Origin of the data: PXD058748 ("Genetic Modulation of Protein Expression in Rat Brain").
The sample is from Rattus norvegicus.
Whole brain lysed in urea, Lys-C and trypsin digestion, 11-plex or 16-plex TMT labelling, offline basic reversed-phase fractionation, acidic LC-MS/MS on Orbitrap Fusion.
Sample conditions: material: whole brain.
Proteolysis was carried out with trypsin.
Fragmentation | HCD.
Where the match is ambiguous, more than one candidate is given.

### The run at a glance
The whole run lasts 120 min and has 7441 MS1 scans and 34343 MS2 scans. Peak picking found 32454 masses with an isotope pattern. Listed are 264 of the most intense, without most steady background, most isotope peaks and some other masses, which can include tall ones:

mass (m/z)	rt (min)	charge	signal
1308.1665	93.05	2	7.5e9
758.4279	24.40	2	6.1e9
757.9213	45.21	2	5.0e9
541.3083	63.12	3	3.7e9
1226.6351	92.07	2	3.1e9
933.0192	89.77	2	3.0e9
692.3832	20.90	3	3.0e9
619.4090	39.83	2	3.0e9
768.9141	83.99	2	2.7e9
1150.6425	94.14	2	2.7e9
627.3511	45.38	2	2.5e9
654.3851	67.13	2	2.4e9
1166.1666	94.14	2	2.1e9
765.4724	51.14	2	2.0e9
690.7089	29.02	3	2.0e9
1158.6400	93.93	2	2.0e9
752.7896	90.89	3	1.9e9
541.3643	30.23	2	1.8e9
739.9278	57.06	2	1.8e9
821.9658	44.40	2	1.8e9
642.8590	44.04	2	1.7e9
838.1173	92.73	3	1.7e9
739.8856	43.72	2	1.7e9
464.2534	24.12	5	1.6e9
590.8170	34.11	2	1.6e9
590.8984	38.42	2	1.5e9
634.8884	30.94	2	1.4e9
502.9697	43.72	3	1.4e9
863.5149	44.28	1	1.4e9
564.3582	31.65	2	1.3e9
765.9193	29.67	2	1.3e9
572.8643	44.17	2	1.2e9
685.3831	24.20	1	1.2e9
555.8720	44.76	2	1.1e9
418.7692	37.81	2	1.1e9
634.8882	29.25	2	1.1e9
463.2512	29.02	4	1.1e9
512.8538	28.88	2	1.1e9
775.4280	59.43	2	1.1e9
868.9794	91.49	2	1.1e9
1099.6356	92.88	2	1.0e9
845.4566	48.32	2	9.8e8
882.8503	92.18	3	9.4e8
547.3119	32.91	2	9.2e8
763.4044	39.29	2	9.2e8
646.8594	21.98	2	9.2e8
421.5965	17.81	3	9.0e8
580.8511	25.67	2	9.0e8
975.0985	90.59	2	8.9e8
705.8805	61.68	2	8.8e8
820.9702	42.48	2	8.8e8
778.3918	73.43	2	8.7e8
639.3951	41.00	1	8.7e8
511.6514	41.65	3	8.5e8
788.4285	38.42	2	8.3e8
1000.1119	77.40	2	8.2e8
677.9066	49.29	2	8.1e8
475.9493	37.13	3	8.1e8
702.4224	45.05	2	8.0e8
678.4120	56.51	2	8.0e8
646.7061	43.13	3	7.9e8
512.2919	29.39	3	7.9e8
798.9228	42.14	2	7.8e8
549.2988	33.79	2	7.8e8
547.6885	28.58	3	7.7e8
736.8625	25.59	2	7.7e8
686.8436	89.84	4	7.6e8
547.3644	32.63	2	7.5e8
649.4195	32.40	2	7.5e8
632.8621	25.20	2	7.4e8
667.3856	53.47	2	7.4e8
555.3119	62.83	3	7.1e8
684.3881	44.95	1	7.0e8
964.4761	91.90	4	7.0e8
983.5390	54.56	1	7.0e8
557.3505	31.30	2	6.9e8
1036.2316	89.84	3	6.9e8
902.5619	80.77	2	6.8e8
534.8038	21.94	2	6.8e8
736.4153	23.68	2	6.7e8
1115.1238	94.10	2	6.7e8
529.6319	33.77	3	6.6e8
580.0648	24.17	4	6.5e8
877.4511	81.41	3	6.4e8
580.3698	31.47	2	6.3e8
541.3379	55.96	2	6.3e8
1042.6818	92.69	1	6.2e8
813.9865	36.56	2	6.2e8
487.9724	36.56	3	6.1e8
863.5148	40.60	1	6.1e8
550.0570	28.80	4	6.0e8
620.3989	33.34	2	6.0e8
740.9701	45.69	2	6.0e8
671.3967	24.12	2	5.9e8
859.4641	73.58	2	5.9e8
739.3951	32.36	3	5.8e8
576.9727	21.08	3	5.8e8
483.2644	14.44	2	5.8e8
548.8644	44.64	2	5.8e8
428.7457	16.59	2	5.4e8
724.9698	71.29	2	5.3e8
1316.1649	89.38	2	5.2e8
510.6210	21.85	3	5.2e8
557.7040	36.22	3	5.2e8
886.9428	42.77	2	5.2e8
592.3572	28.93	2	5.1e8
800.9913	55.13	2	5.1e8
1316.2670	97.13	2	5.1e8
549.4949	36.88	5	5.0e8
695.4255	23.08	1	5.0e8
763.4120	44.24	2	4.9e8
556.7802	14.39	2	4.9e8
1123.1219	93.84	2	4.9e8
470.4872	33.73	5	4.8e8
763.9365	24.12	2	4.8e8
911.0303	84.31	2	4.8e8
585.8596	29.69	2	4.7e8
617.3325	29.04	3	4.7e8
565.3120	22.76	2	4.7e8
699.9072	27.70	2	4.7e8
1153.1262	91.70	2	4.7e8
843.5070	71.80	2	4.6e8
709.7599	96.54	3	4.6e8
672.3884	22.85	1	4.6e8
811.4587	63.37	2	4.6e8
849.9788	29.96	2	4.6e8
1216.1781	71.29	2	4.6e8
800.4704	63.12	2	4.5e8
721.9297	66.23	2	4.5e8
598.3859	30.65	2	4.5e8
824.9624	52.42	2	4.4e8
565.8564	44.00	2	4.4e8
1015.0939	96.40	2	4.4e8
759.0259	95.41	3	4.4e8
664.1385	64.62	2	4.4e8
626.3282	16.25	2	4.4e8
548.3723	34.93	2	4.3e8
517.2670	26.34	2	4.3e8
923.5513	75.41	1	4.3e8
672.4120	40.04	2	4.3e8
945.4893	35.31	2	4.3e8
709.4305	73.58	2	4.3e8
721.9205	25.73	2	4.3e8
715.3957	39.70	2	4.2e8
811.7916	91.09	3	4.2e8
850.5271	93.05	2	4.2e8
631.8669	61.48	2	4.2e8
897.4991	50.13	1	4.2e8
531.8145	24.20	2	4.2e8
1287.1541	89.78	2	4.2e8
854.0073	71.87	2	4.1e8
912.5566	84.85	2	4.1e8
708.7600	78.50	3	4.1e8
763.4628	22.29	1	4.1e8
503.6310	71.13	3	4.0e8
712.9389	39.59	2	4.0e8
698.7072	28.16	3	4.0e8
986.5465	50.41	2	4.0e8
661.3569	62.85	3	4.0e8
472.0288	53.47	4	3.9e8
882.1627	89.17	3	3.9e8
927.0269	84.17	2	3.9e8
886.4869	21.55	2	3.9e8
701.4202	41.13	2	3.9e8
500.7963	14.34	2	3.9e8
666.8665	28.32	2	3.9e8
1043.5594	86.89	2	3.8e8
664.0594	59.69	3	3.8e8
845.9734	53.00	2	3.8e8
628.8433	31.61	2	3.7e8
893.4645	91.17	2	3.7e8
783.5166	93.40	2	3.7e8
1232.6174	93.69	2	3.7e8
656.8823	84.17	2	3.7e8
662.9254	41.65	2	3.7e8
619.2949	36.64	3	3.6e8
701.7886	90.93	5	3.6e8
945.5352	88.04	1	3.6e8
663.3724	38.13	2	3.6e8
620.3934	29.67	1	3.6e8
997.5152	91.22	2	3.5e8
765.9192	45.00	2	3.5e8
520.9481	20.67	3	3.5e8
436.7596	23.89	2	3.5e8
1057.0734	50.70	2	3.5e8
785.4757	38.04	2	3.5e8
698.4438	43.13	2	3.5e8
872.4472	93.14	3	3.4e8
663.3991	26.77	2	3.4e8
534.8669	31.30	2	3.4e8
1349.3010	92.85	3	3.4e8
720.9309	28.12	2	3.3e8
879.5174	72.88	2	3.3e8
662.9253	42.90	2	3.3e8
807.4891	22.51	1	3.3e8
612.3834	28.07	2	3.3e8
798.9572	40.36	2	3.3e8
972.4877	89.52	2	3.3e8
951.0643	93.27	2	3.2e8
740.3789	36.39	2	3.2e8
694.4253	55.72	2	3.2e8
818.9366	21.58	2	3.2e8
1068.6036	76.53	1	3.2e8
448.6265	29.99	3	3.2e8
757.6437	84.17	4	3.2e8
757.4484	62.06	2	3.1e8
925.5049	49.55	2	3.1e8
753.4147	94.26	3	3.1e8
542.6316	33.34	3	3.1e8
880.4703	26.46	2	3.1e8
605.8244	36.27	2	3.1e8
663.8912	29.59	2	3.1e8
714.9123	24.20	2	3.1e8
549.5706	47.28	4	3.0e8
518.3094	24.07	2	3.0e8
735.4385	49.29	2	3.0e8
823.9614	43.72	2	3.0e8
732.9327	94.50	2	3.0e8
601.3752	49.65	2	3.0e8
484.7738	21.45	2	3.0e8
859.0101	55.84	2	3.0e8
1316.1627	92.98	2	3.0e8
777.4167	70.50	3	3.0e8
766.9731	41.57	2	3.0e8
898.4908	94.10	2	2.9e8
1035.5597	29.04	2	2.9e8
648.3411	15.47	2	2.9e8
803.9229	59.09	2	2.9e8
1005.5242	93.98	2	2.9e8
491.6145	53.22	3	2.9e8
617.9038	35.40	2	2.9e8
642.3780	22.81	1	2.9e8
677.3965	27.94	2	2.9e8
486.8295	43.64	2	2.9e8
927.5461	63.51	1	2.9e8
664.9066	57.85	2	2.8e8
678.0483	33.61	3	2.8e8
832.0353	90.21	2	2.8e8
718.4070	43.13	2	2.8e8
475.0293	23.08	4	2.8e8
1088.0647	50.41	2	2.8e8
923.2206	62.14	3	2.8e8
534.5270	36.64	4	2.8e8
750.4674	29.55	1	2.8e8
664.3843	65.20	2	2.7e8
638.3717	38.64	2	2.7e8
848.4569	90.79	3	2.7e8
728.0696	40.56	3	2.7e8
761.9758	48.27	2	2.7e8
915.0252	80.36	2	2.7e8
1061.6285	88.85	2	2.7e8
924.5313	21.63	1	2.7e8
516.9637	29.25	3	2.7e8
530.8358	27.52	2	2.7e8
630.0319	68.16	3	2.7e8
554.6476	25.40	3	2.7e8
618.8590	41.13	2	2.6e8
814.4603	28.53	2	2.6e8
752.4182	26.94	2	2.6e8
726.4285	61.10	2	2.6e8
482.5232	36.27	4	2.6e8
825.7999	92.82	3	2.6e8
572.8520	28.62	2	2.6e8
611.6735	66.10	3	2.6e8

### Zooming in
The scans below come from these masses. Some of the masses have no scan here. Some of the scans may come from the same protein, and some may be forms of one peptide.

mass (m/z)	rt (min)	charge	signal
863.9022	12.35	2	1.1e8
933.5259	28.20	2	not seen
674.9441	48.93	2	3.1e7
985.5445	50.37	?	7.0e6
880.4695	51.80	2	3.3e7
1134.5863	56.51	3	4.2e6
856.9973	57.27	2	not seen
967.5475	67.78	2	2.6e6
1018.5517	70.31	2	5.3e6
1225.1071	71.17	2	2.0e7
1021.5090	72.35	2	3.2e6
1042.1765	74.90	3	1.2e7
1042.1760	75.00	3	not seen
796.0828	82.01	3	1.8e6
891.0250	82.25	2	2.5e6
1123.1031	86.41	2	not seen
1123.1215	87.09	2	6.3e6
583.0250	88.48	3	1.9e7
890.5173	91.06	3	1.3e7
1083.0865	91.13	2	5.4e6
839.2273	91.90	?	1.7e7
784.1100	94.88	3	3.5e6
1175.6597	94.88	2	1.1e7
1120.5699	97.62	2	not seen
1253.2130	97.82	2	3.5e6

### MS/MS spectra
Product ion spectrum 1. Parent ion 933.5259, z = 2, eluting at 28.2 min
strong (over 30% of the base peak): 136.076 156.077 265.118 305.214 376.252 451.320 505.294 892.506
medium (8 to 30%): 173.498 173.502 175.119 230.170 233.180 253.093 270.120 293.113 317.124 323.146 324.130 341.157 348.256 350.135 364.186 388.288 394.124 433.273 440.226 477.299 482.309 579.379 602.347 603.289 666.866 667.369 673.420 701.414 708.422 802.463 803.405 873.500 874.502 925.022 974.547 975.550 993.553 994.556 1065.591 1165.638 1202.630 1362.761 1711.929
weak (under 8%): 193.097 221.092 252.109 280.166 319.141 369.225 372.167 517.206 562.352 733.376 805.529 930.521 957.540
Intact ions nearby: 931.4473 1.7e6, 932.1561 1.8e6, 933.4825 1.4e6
Best candidate: [TMTpro]-AEPVTATPSEQK[TMTpro]
Confidence: 99%
From: Alpha/beta-tubulin-N-acetyltransferase 9 (Nat9, F7FH79)
Peak assignments:
305.21 whole tag
348.26 a1
376.25 b1
451.32 y1
477.30 a2
505.29 b2
562.35 y2-NH3
579.38 y2
602.35 b3
673.42 a4
701.41 b4
708.42 y3
802.46 b5
873.50 b6
874.50 y5-H2O
892.51 y5
925.02 p-NH3++
974.55 b7
975.55 y6-H2O
993.55 y6
994.56 y6 13C
1165.64 y8

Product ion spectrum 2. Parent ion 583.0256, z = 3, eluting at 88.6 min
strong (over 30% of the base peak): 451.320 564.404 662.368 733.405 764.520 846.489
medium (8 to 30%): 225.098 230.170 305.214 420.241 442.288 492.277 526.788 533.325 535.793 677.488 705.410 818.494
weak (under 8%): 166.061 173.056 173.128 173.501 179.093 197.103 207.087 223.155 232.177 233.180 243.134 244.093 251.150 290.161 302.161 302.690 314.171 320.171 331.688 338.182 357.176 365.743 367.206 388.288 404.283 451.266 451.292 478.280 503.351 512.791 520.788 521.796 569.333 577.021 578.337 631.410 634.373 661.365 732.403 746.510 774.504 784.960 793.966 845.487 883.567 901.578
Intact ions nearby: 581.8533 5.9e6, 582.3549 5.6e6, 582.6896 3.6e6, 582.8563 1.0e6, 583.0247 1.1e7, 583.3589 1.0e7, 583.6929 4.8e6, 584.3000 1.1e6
Best candidate: [TMTpro]-DLEALHSLLK[TMTpro]
Confidence: 99%
From: Dystonin (Dst, A0A8I5ZQD4)
Peak assignments:
197.10 internal HS-CO
207.09 internal HS-H2O
223.16 internal LH-CO
225.10 internal HS
243.13 internal LE
251.15 internal LH
305.21 whole tag
314.17 internal LEA
320.17 internal LHS-H2O
338.18 internal LHS
420.24 b1
442.29 y5-H2O++
451.27 internal LHSL
451.29 y5++
451.32 y1
492.28 b6++
526.79 b7-H2O++
533.33 b2
535.79 b7++
564.40 y2
577.02 p-H2O+++
634.37 a3
662.37 b3
677.49 y3
705.41 a4
733.41 b4
746.51 y4-H2O
764.52 y4
818.49 a5
846.49 b5
883.57 y5-H2O
901.58 y5

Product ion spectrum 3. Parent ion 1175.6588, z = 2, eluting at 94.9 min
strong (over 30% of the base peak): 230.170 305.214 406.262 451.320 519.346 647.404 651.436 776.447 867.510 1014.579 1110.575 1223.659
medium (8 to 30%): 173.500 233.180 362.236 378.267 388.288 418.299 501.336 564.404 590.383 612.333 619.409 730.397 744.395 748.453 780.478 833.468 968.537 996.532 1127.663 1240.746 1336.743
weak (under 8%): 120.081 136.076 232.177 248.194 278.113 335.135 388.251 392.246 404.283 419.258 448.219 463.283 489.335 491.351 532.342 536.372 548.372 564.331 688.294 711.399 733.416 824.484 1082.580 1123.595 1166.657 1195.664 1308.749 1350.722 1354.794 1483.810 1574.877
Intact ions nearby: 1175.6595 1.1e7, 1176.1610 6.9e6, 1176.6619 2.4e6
Best candidate: [TMTpro]-TLQEGYNLLFSESLK[TMTpro]
Confidence: 99%
From: Dystonin (Dst, A0A8I5ZQD4)
Peak assignments:
120.08 Imm-F
136.08 Imm-Y
278.11 internal YN
305.21 whole tag
335.14 internal GYN
378.27 a1
406.26 b1
448.22 internal GYNL
451.32 y1
491.35 a2
501.34 b2-H2O
519.35 b2
564.33 y7++
564.40 y2
619.41 a3
647.40 b3
651.44 y3
748.45 a4
776.45 b4
780.48 y4
833.47 b5
867.51 y5
968.54 a6
996.53 b6
1014.58 y6
1082.58 a7
1110.58 b7
1127.66 y7
1166.66 p-H2O++
1195.66 a8
1223.66 b8
1240.75 y8
1308.75 a9
1336.74 b9
1354.79 y9
1483.81 b10
1574.88 y11

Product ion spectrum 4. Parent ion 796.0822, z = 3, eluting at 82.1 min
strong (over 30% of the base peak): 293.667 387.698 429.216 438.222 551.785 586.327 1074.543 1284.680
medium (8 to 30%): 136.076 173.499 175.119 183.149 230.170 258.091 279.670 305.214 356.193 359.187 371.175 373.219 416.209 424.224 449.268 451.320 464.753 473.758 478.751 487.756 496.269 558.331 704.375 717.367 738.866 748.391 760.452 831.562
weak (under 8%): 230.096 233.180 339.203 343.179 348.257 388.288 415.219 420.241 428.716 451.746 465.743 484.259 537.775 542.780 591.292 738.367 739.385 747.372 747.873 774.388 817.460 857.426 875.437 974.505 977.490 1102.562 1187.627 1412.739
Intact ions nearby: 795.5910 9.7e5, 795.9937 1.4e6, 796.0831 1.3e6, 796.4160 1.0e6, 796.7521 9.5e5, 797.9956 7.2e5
Best candidate: [TMTpro]-GSHMGTVQPIPC[Carbamidomethyl]LLSMPTR
Confidence: 99%
From: Family with sequence similarity 120 member A (Fam120a, D4AB03)
Peak assignments:
175.12 y1
230.10 internal PC[Carbamidomethyl]-CO
258.09 internal PC[Carbamidomethyl]
293.67 b3++
305.21 whole tag
339.20 internal QPI
356.19 y3-NH3
359.19 b4++
371.18 internal IPC[Carbamidomethyl]
373.22 y3
387.70 b5++
429.22 b6-H2O++
438.22 b6++
449.27 b2
478.75 b7-H2O++
484.26 internal IPC[Carbamidomethyl]L
487.76 b7++
537.78 y9++
542.78 b8-H2O++
551.79 b8++
558.33 a3
586.33 b3
591.29 y5
704.38 y6
717.37 b4
774.39 b5
817.46 y7
857.43 b6-H2O
875.44 b6
974.51 b7
977.49 y8
1074.54 y9
1102.56 b8
1187.63 y10
1284.68 y11
1412.74 y12

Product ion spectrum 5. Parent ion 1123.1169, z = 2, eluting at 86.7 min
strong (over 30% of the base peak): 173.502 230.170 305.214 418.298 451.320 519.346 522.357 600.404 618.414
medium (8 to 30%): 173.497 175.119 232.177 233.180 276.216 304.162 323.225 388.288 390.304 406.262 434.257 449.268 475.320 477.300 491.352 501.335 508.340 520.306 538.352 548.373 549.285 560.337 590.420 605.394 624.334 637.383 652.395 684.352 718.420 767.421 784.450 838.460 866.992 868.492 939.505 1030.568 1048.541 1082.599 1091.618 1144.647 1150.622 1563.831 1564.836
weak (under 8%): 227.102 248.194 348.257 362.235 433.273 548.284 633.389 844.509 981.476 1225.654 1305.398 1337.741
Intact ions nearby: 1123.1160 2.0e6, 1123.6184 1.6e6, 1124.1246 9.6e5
Best candidate: [TMTpro]-TAM[Oxidation]WGNLLVTADNSK[TMTpro]
Confidence: 90%
From: Sodium-driven chloride bicarbonate exchanger (Slc4a10, Q80ZA5)
Peak assignments:
305.21 whole tag
406.26 b1
451.32 y1
477.30 b2
538.35 y2
560.34 b3-CH4SO
624.33 b3
652.40 y3
767.42 y4
838.46 y5
939.51 y6
981.48 b6
1030.57 b7-CH4SO

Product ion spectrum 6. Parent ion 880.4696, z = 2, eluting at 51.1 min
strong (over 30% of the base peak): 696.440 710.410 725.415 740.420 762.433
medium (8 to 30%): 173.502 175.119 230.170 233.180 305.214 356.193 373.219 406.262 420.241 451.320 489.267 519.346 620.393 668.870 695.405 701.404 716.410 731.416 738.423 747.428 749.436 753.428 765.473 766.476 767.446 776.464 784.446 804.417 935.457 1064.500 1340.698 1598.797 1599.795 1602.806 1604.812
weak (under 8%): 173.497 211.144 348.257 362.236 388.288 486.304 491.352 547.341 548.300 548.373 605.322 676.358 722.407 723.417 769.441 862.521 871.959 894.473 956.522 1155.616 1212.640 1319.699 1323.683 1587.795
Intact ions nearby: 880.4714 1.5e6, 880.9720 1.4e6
Best candidate: [TMTpro]-DQGAQMEPLLPTR
Confidence: 99%
From: Sodium-driven chloride bicarbonate exchanger (Slc4a10, Q80ZA5)
Peak assignments:
175.12 y1
305.21 whole tag
356.19 y3-NH3
373.22 y3
420.24 b1
486.30 y4
548.30 b2
605.32 b3
676.36 b4
696.44 y6
804.42 b5
871.96 p-NH3++
935.46 b6
956.52 y8
1064.50 b7
1155.62 y10
1212.64 y11
1323.68 y12-NH3
1340.70 y12

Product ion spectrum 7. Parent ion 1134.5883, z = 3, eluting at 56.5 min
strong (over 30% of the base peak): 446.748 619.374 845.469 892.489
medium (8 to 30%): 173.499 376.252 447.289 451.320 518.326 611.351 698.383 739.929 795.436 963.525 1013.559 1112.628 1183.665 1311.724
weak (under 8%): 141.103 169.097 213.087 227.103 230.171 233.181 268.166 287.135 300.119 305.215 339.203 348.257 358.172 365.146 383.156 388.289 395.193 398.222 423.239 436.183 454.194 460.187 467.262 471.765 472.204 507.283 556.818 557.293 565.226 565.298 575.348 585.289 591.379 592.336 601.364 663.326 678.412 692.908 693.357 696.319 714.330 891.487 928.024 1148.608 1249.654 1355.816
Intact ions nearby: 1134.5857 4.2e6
Best candidate: [TMTpro]-AAATPEPAVAQPDSTALEGATGQAPPSC[Carbamidomethyl]K[TMTpro]
Confidence: 99%
From: CaM kinase-like vesicle-associated protein (Camkv, A0A0G2K1R5)
Peak assignments:
141.10 internal PA-CO
169.10 internal PA
213.09 internal PD
227.10 internal PE
268.17 internal PAV
287.14 internal TGQ
300.12 internal PDS
305.22 whole tag
339.20 internal PAVA
348.26 a1
358.17 internal ATGQ
376.25 b1
395.19 internal PEPA
398.22 y4++
446.75 y5++
447.29 b2
451.32 y1
467.26 internal PAVAQ
472.20 internal PDSTA
518.33 b3
565.30 internal PEPAVA
585.29 internal PDSTAL
591.38 a4
601.36 b4-H2O
611.35 y2
619.37 b4
698.38 y3
795.44 y4
845.47 b6
892.49 y5
963.53 y6
1013.56 b8
1112.63 b9
1148.61 y8
1183.67 b10
1249.65 y9
1311.72 b11

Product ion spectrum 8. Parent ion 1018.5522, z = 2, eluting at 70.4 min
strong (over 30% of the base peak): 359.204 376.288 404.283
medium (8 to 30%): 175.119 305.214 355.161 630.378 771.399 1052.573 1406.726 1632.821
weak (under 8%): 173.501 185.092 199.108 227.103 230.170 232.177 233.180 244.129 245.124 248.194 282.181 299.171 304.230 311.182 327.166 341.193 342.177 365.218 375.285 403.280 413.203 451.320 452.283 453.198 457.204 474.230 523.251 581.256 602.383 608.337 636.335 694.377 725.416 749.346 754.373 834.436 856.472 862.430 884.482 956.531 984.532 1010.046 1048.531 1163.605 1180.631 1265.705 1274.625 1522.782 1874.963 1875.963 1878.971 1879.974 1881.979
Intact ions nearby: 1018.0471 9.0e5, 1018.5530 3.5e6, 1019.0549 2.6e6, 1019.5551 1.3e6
Best candidate: [TMTpro]-VPEPEQPALPSLDPSR
Confidence: 99%
From: Protein phosphatase 1 regulatory subunit (Ppp1r12c, A0A0G2K4R1)
Peak assignments:
175.12 y1
185.09 internal PS
199.11 internal PE-CO
227.10 internal PE
245.12 y2-NH3
282.18 internal PAL
305.21 whole tag
341.19 y3-H2O
342.18 y3-NH3
355.16 internal PEQ
359.20 y3
376.29 a1
404.28 b1
413.20 internal PSLD
453.20 internal PEPE
457.20 y4-NH3
474.23 y4
523.25 internal PEQPA
581.26 internal PEPEQ
602.38 a3
630.38 b3
636.34 internal PEQPAL
754.37 y7-NH3
771.40 y7
856.47 b5
884.48 y8
956.53 a6
984.53 b6
1010.05 p-NH3++
1052.57 y10
1163.61 y11-NH3
1180.63 y11
1265.71 b9
1406.73 y13
1632.82 y15

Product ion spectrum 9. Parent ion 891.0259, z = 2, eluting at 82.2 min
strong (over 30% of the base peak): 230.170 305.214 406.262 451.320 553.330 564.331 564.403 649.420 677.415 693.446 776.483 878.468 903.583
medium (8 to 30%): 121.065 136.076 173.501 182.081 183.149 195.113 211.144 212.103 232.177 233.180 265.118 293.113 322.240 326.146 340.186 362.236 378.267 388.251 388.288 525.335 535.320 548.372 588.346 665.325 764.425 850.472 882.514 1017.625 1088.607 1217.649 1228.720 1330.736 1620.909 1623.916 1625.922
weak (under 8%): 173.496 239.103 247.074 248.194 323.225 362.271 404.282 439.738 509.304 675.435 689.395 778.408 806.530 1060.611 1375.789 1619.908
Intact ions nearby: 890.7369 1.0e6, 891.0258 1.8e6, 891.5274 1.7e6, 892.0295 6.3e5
Best candidate: [TMTpro]-TFPNNPLELK[TMTpro]
Confidence: 99%
From: Dystonin (Dst, A0A8I5ZQD4)
Peak assignments:
183.15 internal PL-CO
211.14 internal PL
212.10 internal PN
305.21 whole tag
326.15 internal PNN
340.19 internal PLE
378.27 a1
406.26 b1
451.32 y1
525.34 a2
535.32 b2-H2O
553.33 b2
564.40 y2
665.33 internal PNNPLE
675.44 y3-H2O
693.45 y3
764.43 b4
806.53 y4
850.47 a5
878.47 b5
882.51 p-NH3++
903.58 y5
1017.63 y6
1060.61 a7
1088.61 b7
1217.65 b8
1228.72 y8
1330.74 b9
1375.79 y9

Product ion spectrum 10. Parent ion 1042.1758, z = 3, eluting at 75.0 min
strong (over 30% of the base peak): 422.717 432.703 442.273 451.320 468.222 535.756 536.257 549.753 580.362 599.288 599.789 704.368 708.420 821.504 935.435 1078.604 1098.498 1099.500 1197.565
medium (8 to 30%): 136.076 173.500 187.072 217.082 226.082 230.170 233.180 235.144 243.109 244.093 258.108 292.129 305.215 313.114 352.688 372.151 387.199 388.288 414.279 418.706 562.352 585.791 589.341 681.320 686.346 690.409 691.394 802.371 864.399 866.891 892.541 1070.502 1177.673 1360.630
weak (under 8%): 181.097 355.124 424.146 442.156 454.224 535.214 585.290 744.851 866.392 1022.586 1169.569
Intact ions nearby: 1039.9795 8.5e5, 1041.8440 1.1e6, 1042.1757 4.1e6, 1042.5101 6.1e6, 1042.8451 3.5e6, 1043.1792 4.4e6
Best candidate: [TMTpro]-HFDC[Carbamidomethyl]AYVYQNESEVGEAIQEK[TMTpro]
Confidence: 99%
From: Aldo-keto reductase family 1 member B7 (Akr1b7, Q5RJP0)
Peak assignments:
136.08 Imm-Y
187.07 internal GE
217.08 internal ES
226.08 internal NE-H2O
243.11 internal QN
244.09 internal NE
258.11 internal QE
292.13 internal YQ
305.22 whole tag
352.69 b3++
372.15 internal QNE
414.28 a1
432.70 b4++
442.27 b1
451.32 y1
468.22 b5++
535.21 internal YQNE
549.75 b6++
562.35 y2-H2O
580.36 y2
589.34 b2
599.29 b7++
690.41 y3-H2O
691.39 y3-NH3
704.37 b3
708.42 y3
744.85 b9++
821.50 y4
864.40 b4
866.39 b11++
866.89 b11++ 13C
892.54 y5
935.44 b5
1070.50 a6
1078.60 y7
1098.50 b6
1099.50 b6 13C
1169.57 a7
1177.67 y8
1197.57 b7
1360.63 b8

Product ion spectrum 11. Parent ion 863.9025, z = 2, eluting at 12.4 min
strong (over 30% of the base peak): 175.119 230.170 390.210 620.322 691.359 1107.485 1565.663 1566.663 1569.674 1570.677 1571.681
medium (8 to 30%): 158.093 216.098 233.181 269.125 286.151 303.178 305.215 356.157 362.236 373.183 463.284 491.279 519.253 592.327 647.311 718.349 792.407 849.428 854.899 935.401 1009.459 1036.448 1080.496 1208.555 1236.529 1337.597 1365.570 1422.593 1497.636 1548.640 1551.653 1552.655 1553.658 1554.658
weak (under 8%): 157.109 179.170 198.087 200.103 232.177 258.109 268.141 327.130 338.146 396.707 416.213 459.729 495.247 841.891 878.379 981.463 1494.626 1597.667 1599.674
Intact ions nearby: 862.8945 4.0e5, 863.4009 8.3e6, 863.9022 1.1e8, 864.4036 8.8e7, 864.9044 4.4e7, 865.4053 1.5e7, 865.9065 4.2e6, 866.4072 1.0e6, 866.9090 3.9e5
Best candidate: [TMTpro]-GEEATGC[Carbamidomethyl]AQESQR
Confidence: 99%
From: CaM kinase-like vesicle-associated protein (Camkv, A0A0G2K1R5)
Peak assignments:
157.11 y1-H2O
158.09 y1-NH3
175.12 y1
198.09 internal SQ-H2O
200.10 internal AQ
216.10 internal SQ
258.11 internal QE
286.15 y2-NH3
303.18 y2
305.22 whole tag
362.24 b1
373.18 y3-NH3
390.21 y3
463.28 a2
491.28 b2
519.25 y4
592.33 a3
620.32 b3
647.31 y5
691.36 b4
718.35 y6
792.41 b5
849.43 b6
854.90 p-H2O++
878.38 y7
935.40 y8
981.46 a7
1009.46 b7
1036.45 y9
1080.50 b8
1107.49 y10
1208.56 b9
1236.53 y11
1337.60 b10
1365.57 y12

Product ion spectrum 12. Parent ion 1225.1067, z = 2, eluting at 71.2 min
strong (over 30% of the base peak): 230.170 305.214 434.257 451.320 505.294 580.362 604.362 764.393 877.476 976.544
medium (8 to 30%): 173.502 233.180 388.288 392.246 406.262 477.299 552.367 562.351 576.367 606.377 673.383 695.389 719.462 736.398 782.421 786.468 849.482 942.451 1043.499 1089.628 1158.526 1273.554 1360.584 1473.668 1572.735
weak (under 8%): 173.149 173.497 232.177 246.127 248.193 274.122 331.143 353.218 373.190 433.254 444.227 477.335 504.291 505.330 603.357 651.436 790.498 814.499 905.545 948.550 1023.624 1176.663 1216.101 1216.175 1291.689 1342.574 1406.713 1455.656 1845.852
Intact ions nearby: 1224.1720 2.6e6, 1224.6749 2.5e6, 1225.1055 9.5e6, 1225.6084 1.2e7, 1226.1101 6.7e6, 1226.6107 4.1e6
Best candidate: [TMTpro]-EAVC[Carbamidomethyl]IVLSDDTC[Carbamidomethyl]SDEK[TMTpro]
Confidence: 99%
From: Transitional endoplasmic reticulum ATPase (Vcp, P46462)
Peak assignments:
246.13 internal C[Carbamidomethyl]I-CO
274.12 internal C[Carbamidomethyl]I
305.21 whole tag
331.14 internal AVC[Carbamidomethyl]
373.19 internal VC[Carbamidomethyl]I
406.26 a1
434.26 b1
444.23 internal AVC[Carbamidomethyl]I
451.32 y1
477.30 a2
505.29 b2
562.35 y2-H2O
576.37 a3
580.36 y2
604.36 b3
695.39 y3
736.40 a4
764.39 b4
782.42 y4
849.48 a5
877.48 b5
942.45 y5
948.55 a6
976.54 b6
1043.50 y6
1089.63 b7
1158.53 y7
1176.66 b8
1216.10 p-H2O++
1273.55 y8
1291.69 b9
1342.57 y9-H2O
1360.58 y9
1406.71 b10
1455.66 y10-H2O
1473.67 y10
1572.74 y11
1845.85 y13

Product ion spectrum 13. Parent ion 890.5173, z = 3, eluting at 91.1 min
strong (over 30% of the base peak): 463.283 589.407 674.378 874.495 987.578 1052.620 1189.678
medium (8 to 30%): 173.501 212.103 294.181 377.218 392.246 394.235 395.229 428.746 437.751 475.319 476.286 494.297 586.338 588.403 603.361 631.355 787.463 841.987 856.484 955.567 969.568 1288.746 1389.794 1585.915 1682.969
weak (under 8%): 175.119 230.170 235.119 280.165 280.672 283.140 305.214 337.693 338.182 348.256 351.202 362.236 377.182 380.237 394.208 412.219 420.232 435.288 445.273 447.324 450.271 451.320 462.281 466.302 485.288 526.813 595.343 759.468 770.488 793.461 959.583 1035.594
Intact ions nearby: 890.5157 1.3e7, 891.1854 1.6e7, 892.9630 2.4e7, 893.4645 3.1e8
Best candidate: [TMTpro]-SAPNISLPPVTVHPGQALQLGLR
Confidence: 99%
From: NHL repeat containing 2 (Nhlrc2, A0ABK0M4I3)
Peak assignments:
175.12 y1
212.10 internal PN
235.12 internal HP
283.14 internal APN
294.18 internal PPV
305.21 whole tag
338.18 internal TVH
392.25 b1
395.23 internal SLPP
412.22 internal PNIS
435.29 a2
445.27 b2-H2O
463.28 b2
494.30 internal PPVTV
526.81 y10++
595.34 y11++
631.36 internal PPVTVH
674.38 b4
759.47 a5
770.49 y7
787.46 b5
793.46 y15++
841.99 y16++
856.48 b6-H2O
874.50 b6
955.57 y9
959.58 a7
969.57 b7-H2O
987.58 b7
1035.59 y10-NH3
1052.62 y10
1189.68 y11
1288.75 y12
1389.79 y13
1585.92 y15
1682.97 y16

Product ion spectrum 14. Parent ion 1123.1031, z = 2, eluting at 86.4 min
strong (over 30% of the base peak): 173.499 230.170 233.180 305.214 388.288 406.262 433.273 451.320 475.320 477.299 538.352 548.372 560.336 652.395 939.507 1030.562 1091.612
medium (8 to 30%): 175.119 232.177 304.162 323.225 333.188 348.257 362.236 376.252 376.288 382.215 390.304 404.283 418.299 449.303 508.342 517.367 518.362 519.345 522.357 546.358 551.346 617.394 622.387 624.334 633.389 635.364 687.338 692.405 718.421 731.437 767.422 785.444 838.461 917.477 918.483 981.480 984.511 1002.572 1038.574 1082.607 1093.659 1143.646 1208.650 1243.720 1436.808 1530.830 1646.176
The same precursor as scan 5 and at about the same time. Recurring here: scan 5's b3, b6, y1, y2, y3, y4, y5 and y6.
Best candidate: [TMTpro]-TAM[Oxidation]WGNLLVTADNSK[TMTpro]
Confidence: 90%
From: Sodium-driven chloride bicarbonate exchanger (Slc4a10, Q80ZA5)
Peak assignments:
305.21 whole tag
406.26 b1
449.30 a2
451.32 y1
477.30 b2
538.35 y2
560.34 b3-CH4SO
624.33 b3
635.36 y3-NH3
652.40 y3
767.42 y4
838.46 y5
917.48 b6-CH4SO
918.48 b6-CH4SO 13C
939.51 y6
981.48 b6
1030.56 b7-CH4SO
1038.57 y7
1143.65 b8-CH4SO

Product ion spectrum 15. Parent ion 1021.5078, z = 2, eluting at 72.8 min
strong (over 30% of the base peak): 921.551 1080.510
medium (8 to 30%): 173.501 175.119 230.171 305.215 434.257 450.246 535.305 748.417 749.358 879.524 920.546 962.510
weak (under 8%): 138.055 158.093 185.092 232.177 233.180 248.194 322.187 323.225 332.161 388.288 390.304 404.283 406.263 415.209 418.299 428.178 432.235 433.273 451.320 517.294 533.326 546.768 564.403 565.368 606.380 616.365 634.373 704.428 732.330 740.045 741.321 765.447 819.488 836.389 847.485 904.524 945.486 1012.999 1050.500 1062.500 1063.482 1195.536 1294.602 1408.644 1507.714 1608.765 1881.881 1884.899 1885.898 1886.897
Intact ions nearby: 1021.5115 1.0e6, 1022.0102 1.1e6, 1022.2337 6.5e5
Best candidate: [TMTpro]-ETVNVDPFSPSDQFR
Confidence: 99%
From: Protein transport protein sec16 (Sec16a, A0A8I5ZTA3)
Peak assignments:
158.09 y1-NH3
175.12 y1
185.09 internal SP
305.22 whole tag
322.19 y2
332.16 internal PFS
406.26 a1
428.18 internal PSDQ
432.24 y3-H2O
434.26 b1
450.25 y3
517.29 b2-H2O
535.31 b2
606.38 a3
616.37 b3-H2O
634.37 b3
732.33 y6-NH3
748.42 b4
749.36 y6
819.49 a5
836.39 y7
847.49 b5
945.49 b6-NH3
962.51 b6
1013.00 p-NH3++
1062.50 y9-H2O
1063.48 y9-NH3
1080.51 y9
1195.54 y10
1294.60 y11
1408.64 y12
1507.71 y13
1608.77 y14

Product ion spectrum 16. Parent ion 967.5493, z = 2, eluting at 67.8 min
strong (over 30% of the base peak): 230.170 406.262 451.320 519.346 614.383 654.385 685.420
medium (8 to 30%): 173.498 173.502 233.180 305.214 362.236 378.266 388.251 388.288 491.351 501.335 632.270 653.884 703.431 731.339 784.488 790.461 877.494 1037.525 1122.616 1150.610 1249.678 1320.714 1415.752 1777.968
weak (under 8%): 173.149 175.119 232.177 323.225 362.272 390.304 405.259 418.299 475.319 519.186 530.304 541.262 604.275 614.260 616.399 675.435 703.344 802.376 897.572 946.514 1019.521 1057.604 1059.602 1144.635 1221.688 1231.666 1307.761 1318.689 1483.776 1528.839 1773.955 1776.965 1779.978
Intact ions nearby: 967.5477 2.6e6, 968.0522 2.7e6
Best candidate: [TMTpro]-TLPSSSC[Carbamidomethyl]LVAYK[TMTpro]
Confidence: 99%
From: Disks large-associated protein 4 (Dlgap4, P97839)
Peak assignments:
305.21 whole tag
378.27 a1
406.26 b1
451.32 y1
491.35 a2
501.34 b2-H2O
519.19 internal PSSSC[Carbamidomethyl]
519.35 b2
614.38 y2
616.40 b3
632.27 internal PSSSC[Carbamidomethyl]L
675.44 a4
685.42 y3
703.43 b4
784.49 y4
790.46 b5
877.49 b6
897.57 y5
1019.52 b7-H2O
1037.53 b7
1057.60 y6
1122.62 a8
1144.64 y7
1150.61 b8
1221.69 a9
1231.67 y8
1249.68 b9
1318.69 y9
1320.71 b10
1415.75 y10
1483.78 b11
1528.84 y11

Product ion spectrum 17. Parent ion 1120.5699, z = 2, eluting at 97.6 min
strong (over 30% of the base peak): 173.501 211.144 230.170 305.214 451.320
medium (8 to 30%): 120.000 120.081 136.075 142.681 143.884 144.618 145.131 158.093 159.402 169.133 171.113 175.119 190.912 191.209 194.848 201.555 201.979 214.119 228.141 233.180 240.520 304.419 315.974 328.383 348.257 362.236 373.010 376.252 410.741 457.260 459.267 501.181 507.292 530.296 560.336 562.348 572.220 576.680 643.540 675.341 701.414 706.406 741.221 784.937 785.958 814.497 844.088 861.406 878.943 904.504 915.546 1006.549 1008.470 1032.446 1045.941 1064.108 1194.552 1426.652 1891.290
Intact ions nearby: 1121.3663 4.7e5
Best candidate: [TMTpro]-GPELLTMWFGESEANVR
Confidence: 99%
From: Transitional endoplasmic reticulum ATPase (Vcp, P46462)
Peak assignments:
120.08 Imm-F
158.09 y1-NH3
175.12 y1
305.21 whole tag
362.24 b1
459.27 y4
560.34 a3
675.34 y6
701.41 b4
814.50 b5
861.41 y8
915.55 b6
1008.47 y9
1194.55 y10
1426.65 y12

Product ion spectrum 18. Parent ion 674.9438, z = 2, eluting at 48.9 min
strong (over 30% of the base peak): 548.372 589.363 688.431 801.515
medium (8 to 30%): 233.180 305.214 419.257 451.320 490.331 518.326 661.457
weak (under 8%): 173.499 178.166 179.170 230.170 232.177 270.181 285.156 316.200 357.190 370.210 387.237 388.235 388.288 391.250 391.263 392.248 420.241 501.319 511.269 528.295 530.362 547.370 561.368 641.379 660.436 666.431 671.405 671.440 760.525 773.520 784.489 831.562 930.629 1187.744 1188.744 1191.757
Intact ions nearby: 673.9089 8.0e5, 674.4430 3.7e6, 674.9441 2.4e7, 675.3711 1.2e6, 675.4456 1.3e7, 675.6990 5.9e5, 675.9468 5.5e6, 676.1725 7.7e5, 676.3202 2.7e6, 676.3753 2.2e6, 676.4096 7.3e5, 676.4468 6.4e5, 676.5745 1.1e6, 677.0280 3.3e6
Best candidate: [TMTpro]-NVAVIPK[TMTpro]
Confidence: 99%
From: Aldo-keto reductase family 1 member B7 (Akr1b7, Q5RJP0)
Peak assignments:
270.18 internal VAV
305.21 whole tag
391.26 a1
419.26 b1
451.32 y1
490.33 a2
518.33 b2
530.36 y2-H2O
548.37 y2
561.37 a3
589.36 b3
660.44 a4
661.46 y3
666.43 p-NH3++
671.41 b4-NH3
688.43 b4
760.53 y4
773.52 a5
784.49 b5-NH3
801.52 b5
831.56 y5
930.63 y6

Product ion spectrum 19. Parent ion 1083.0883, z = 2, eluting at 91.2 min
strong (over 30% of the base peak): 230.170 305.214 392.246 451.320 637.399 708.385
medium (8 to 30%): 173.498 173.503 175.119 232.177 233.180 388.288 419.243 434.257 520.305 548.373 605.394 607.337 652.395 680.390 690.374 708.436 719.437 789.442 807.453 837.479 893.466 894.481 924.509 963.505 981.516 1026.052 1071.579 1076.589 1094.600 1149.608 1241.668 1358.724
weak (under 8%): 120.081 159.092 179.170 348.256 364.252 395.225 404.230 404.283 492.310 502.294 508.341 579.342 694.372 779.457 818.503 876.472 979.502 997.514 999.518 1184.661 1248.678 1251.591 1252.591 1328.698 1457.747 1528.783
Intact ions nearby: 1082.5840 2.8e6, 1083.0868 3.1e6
Best candidate: [TMTpro]-SQSTVSSIFSEAWK[TMTpro]
Confidence: 99%
From: Ras association (RalGDS/AF-6) and pleckstrin homology domains 1 (Raph1, A0A8I6A272)
Peak assignments:
120.08 Imm-F
159.09 Imm-W
305.21 whole tag
364.25 a1
392.25 b1
451.32 y1
492.31 a2
502.29 b2-H2O
520.31 b2
579.34 a3
607.34 b3
637.40 y2
680.39 a4
690.37 b4-H2O
708.39 b4
708.44 y3
779.46 a5
789.44 b5-H2O
807.45 b5
837.48 y4
876.47 b6-H2O
894.48 b6
924.51 y5
963.51 b7-H2O
981.52 b7
1071.58 y6
1076.59 b8-H2O
1094.60 b8
1184.66 y7
1241.67 b9
1328.70 b10
1358.72 y9
1457.75 b11
1528.78 b12

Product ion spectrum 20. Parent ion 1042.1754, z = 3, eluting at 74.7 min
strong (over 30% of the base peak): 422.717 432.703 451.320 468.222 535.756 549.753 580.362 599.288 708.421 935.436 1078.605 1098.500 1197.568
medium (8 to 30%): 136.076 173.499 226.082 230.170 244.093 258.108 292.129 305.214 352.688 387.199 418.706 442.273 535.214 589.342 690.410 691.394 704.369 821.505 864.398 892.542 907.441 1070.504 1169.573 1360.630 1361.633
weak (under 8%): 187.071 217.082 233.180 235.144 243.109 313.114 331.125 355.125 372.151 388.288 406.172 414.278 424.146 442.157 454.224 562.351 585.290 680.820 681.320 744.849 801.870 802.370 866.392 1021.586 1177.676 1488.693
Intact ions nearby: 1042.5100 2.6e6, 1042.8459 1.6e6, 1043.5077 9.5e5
The same precursor as scan 10 and at about the same time. Recurring here: scan 10's b11++, y1, y2, y3, y4, y5, y7 and y8.
Best candidate: [TMTpro]-HFDC[Carbamidomethyl]AYVYQNESEVGEAIQEK[TMTpro]
Confidence: 99%
From: Aldo-keto reductase family 1 member B7 (Akr1b7, Q5RJP0)
Peak assignments:
136.08 Imm-Y
187.07 internal GE
217.08 internal ES
226.08 internal NE-H2O
243.11 internal QN
244.09 internal NE
258.11 internal QE
292.13 internal YQ
305.21 whole tag
313.11 internal NES-H2O
331.13 internal NES
352.69 b3++
372.15 internal QNE
406.17 internal YQN
414.28 a1
432.70 b4++
442.27 b1
451.32 y1
468.22 b5++
535.21 internal YQNE
549.75 b6++
562.35 y2-H2O
580.36 y2
589.34 b2
599.29 b7++
680.82 b8++
681.32 b8++ 13C
690.41 y3-H2O
691.39 y3-NH3
704.37 b3
708.42 y3
744.85 b9++
801.87 b10++
802.37 b10++ 13C
821.51 y4
864.40 b4
866.39 b11++
892.54 y5
907.44 a5
935.44 b5
1021.59 y6
1070.50 a6
1078.61 y7
1098.50 b6
1169.57 a7
1177.68 y8
1197.57 b7
1360.63 b8
1361.63 b8 13C
1488.69 b9

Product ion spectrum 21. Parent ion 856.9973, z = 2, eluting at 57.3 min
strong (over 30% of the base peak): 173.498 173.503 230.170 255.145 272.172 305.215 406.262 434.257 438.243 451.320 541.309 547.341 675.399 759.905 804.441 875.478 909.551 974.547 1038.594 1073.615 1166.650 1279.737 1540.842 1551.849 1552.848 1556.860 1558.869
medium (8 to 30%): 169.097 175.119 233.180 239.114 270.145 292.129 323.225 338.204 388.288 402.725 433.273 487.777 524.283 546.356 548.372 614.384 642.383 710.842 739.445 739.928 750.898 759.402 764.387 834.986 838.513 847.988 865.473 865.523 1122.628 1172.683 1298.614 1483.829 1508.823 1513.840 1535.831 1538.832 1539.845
Best candidate: [TMTpro]-ELQEAVVVPATPR
Confidence: 99%
From: Spen family transcriptional repressor (Spen, F1M816)
Peak assignments:
169.10 internal PA
175.12 y1
255.15 y2-NH3
270.15 internal PAT
272.17 y2
305.22 whole tag
406.26 a1
434.26 b1
524.28 y5-NH3
541.31 y5
547.34 b2
675.40 b3
739.45 y7
804.44 b4
838.51 y8
847.99 p-H2O++
875.48 b5
909.55 y9
974.55 b6
1038.59 y10
1073.62 b7
1166.65 y11
1172.68 b8
1279.74 y12

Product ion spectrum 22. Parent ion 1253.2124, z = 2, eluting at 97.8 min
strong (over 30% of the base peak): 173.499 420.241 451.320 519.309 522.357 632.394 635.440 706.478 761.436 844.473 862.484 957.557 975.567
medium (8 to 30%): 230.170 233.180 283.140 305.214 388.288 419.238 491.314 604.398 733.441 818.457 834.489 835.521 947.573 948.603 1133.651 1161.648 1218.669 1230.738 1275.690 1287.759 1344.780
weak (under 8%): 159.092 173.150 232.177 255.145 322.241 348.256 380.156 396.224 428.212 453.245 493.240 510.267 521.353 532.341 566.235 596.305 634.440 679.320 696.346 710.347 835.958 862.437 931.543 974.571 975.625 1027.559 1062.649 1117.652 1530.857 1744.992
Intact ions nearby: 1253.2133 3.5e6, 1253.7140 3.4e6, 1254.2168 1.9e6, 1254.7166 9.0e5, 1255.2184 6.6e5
Best candidate: [TMTpro]-DVLETLWGGPANLEAIAK[TMTpro]
Confidence: 99%
From: Ethylmalonyl-CoA decarboxylase (Echdc1, Q6AYG5)
Peak assignments:
159.09 Imm-W
283.14 internal PAN
305.21 whole tag
396.22 internal PANL
420.24 b1
428.21 internal ANLE
451.32 y1
491.31 a2
519.31 b2
522.36 y2
596.31 internal PANLEA
604.40 a3
632.39 b3
635.44 y3
706.48 y4
733.44 a4
761.44 b4
834.49 a5
835.52 y5
844.47 b5-H2O
862.48 b5
947.57 a6
948.60 y6
957.56 b6-H2O
975.57 b6
1062.65 y7
1133.65 a7
1161.65 b7
1218.67 b8
1230.74 y9
1275.69 b9
1287.76 y10
1344.78 y11
1530.86 y12
1744.99 y14

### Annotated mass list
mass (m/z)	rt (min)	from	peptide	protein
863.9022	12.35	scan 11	[TMTpro]-GEEATGC[Carbamidomethyl]AQESQR	Camkv
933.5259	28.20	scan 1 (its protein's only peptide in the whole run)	[TMTpro]-AEPVTATPSEQK[TMTpro]	Nat9 (rests on one peptide)
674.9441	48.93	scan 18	[TMTpro]-NVAVIPK[TMTpro]	Akr1b7
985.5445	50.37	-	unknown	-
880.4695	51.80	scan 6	[TMTpro]-DQGAQMEPLLPTR	Slc4a10
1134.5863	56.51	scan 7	[TMTpro]-AAATPEPAVAQPDSTALEGATGQAPPSC[Carbamidomethyl]K[TMTpro]	Camkv
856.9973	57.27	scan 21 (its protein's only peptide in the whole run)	[TMTpro]-ELQEAVVVPATPR	Spen (rests on one peptide)
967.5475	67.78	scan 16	[TMTpro]-TLPSSSC[Carbamidomethyl]LVAYK[TMTpro]	Dlgap4
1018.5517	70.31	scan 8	[TMTpro]-VPEPEQPALPSLDPSR	Ppp1r12c
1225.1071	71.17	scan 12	[TMTpro]-EAVC[Carbamidomethyl]IVLSDDTC[Carbamidomethyl]SDEK[TMTpro]	Vcp
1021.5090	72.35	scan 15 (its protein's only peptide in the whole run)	[TMTpro]-ETVNVDPFSPSDQFR	Sec16a (rests on one peptide)
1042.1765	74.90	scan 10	[TMTpro]-HFDC[Carbamidomethyl]AYVYQNESEVGEAIQEK[TMTpro]	Akr1b7
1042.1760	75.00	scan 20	[TMTpro]-HFDC[Carbamidomethyl]AYVYQNESEVGEAIQEK[TMTpro]	Akr1b7
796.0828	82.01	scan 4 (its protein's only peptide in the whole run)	[TMTpro]-GSHMGTVQPIPC[Carbamidomethyl]LLSMPTR	Fam120a (rests on one peptide)
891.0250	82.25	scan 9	[TMTpro]-TFPNNPLELK[TMTpro]	Dst
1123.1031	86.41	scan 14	[TMTpro]-TAM[Oxidation]WGNLLVTADNSK[TMTpro]	Slc4a10
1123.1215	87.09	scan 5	[TMTpro]-TAM[Oxidation]WGNLLVTADNSK[TMTpro]	Slc4a10
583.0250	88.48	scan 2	[TMTpro]-DLEALHSLLK[TMTpro]	Dst
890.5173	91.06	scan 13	[TMTpro]-SAPNISLPPVTVHPGQALQLGLR	Nhlrc2
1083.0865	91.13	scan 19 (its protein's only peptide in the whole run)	[TMTpro]-SQSTVSSIFSEAWK[TMTpro]	Raph1 (rests on one peptide)
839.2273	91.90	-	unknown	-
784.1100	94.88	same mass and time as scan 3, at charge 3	[TMTpro]-TLQEGYNLLFSESLK[TMTpro]	Dst
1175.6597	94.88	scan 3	[TMTpro]-TLQEGYNLLFSESLK[TMTpro]	Dst
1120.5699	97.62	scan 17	[TMTpro]-GPELLTMWFGESEANVR	Vcp
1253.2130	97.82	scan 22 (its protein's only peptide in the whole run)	[TMTpro]-DVLETLWGGPANLEAIAK[TMTpro]	Echdc1 (rests on one peptide)

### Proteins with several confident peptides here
- Scans 2, 3 and 9: 3 peptides of Dystonin (Dst, A0A8I5ZQD4). These scans cover residues 476-485, 1697-1711 and 4412-4421 of its 7701 residues.
- Scans 5, 6 and 14: 2 peptides of Sodium-driven chloride bicarbonate exchanger (Slc4a10, Q80ZA5). These scans cover residues 5-17 and 1090-1104 of its 1117 residues.
- Scans 7 and 11: 2 peptides of CaM kinase-like vesicle-associated protein (Camkv, A0A0G2K1R5). These scans cover residues 459-500 of its 504 residues.
- Scans 10, 18 and 20: 2 peptides of Aldo-keto reductase family 1 member B7 (Akr1b7, Q5RJP0). These scans cover residues 42-62 and 257-263 of its 316 residues.
- Scans 12 and 17: 2 peptides of Transitional endoplasmic reticulum ATPase (Vcp, P46462). These scans cover residues 66-81 and 544-560 of its 806 residues.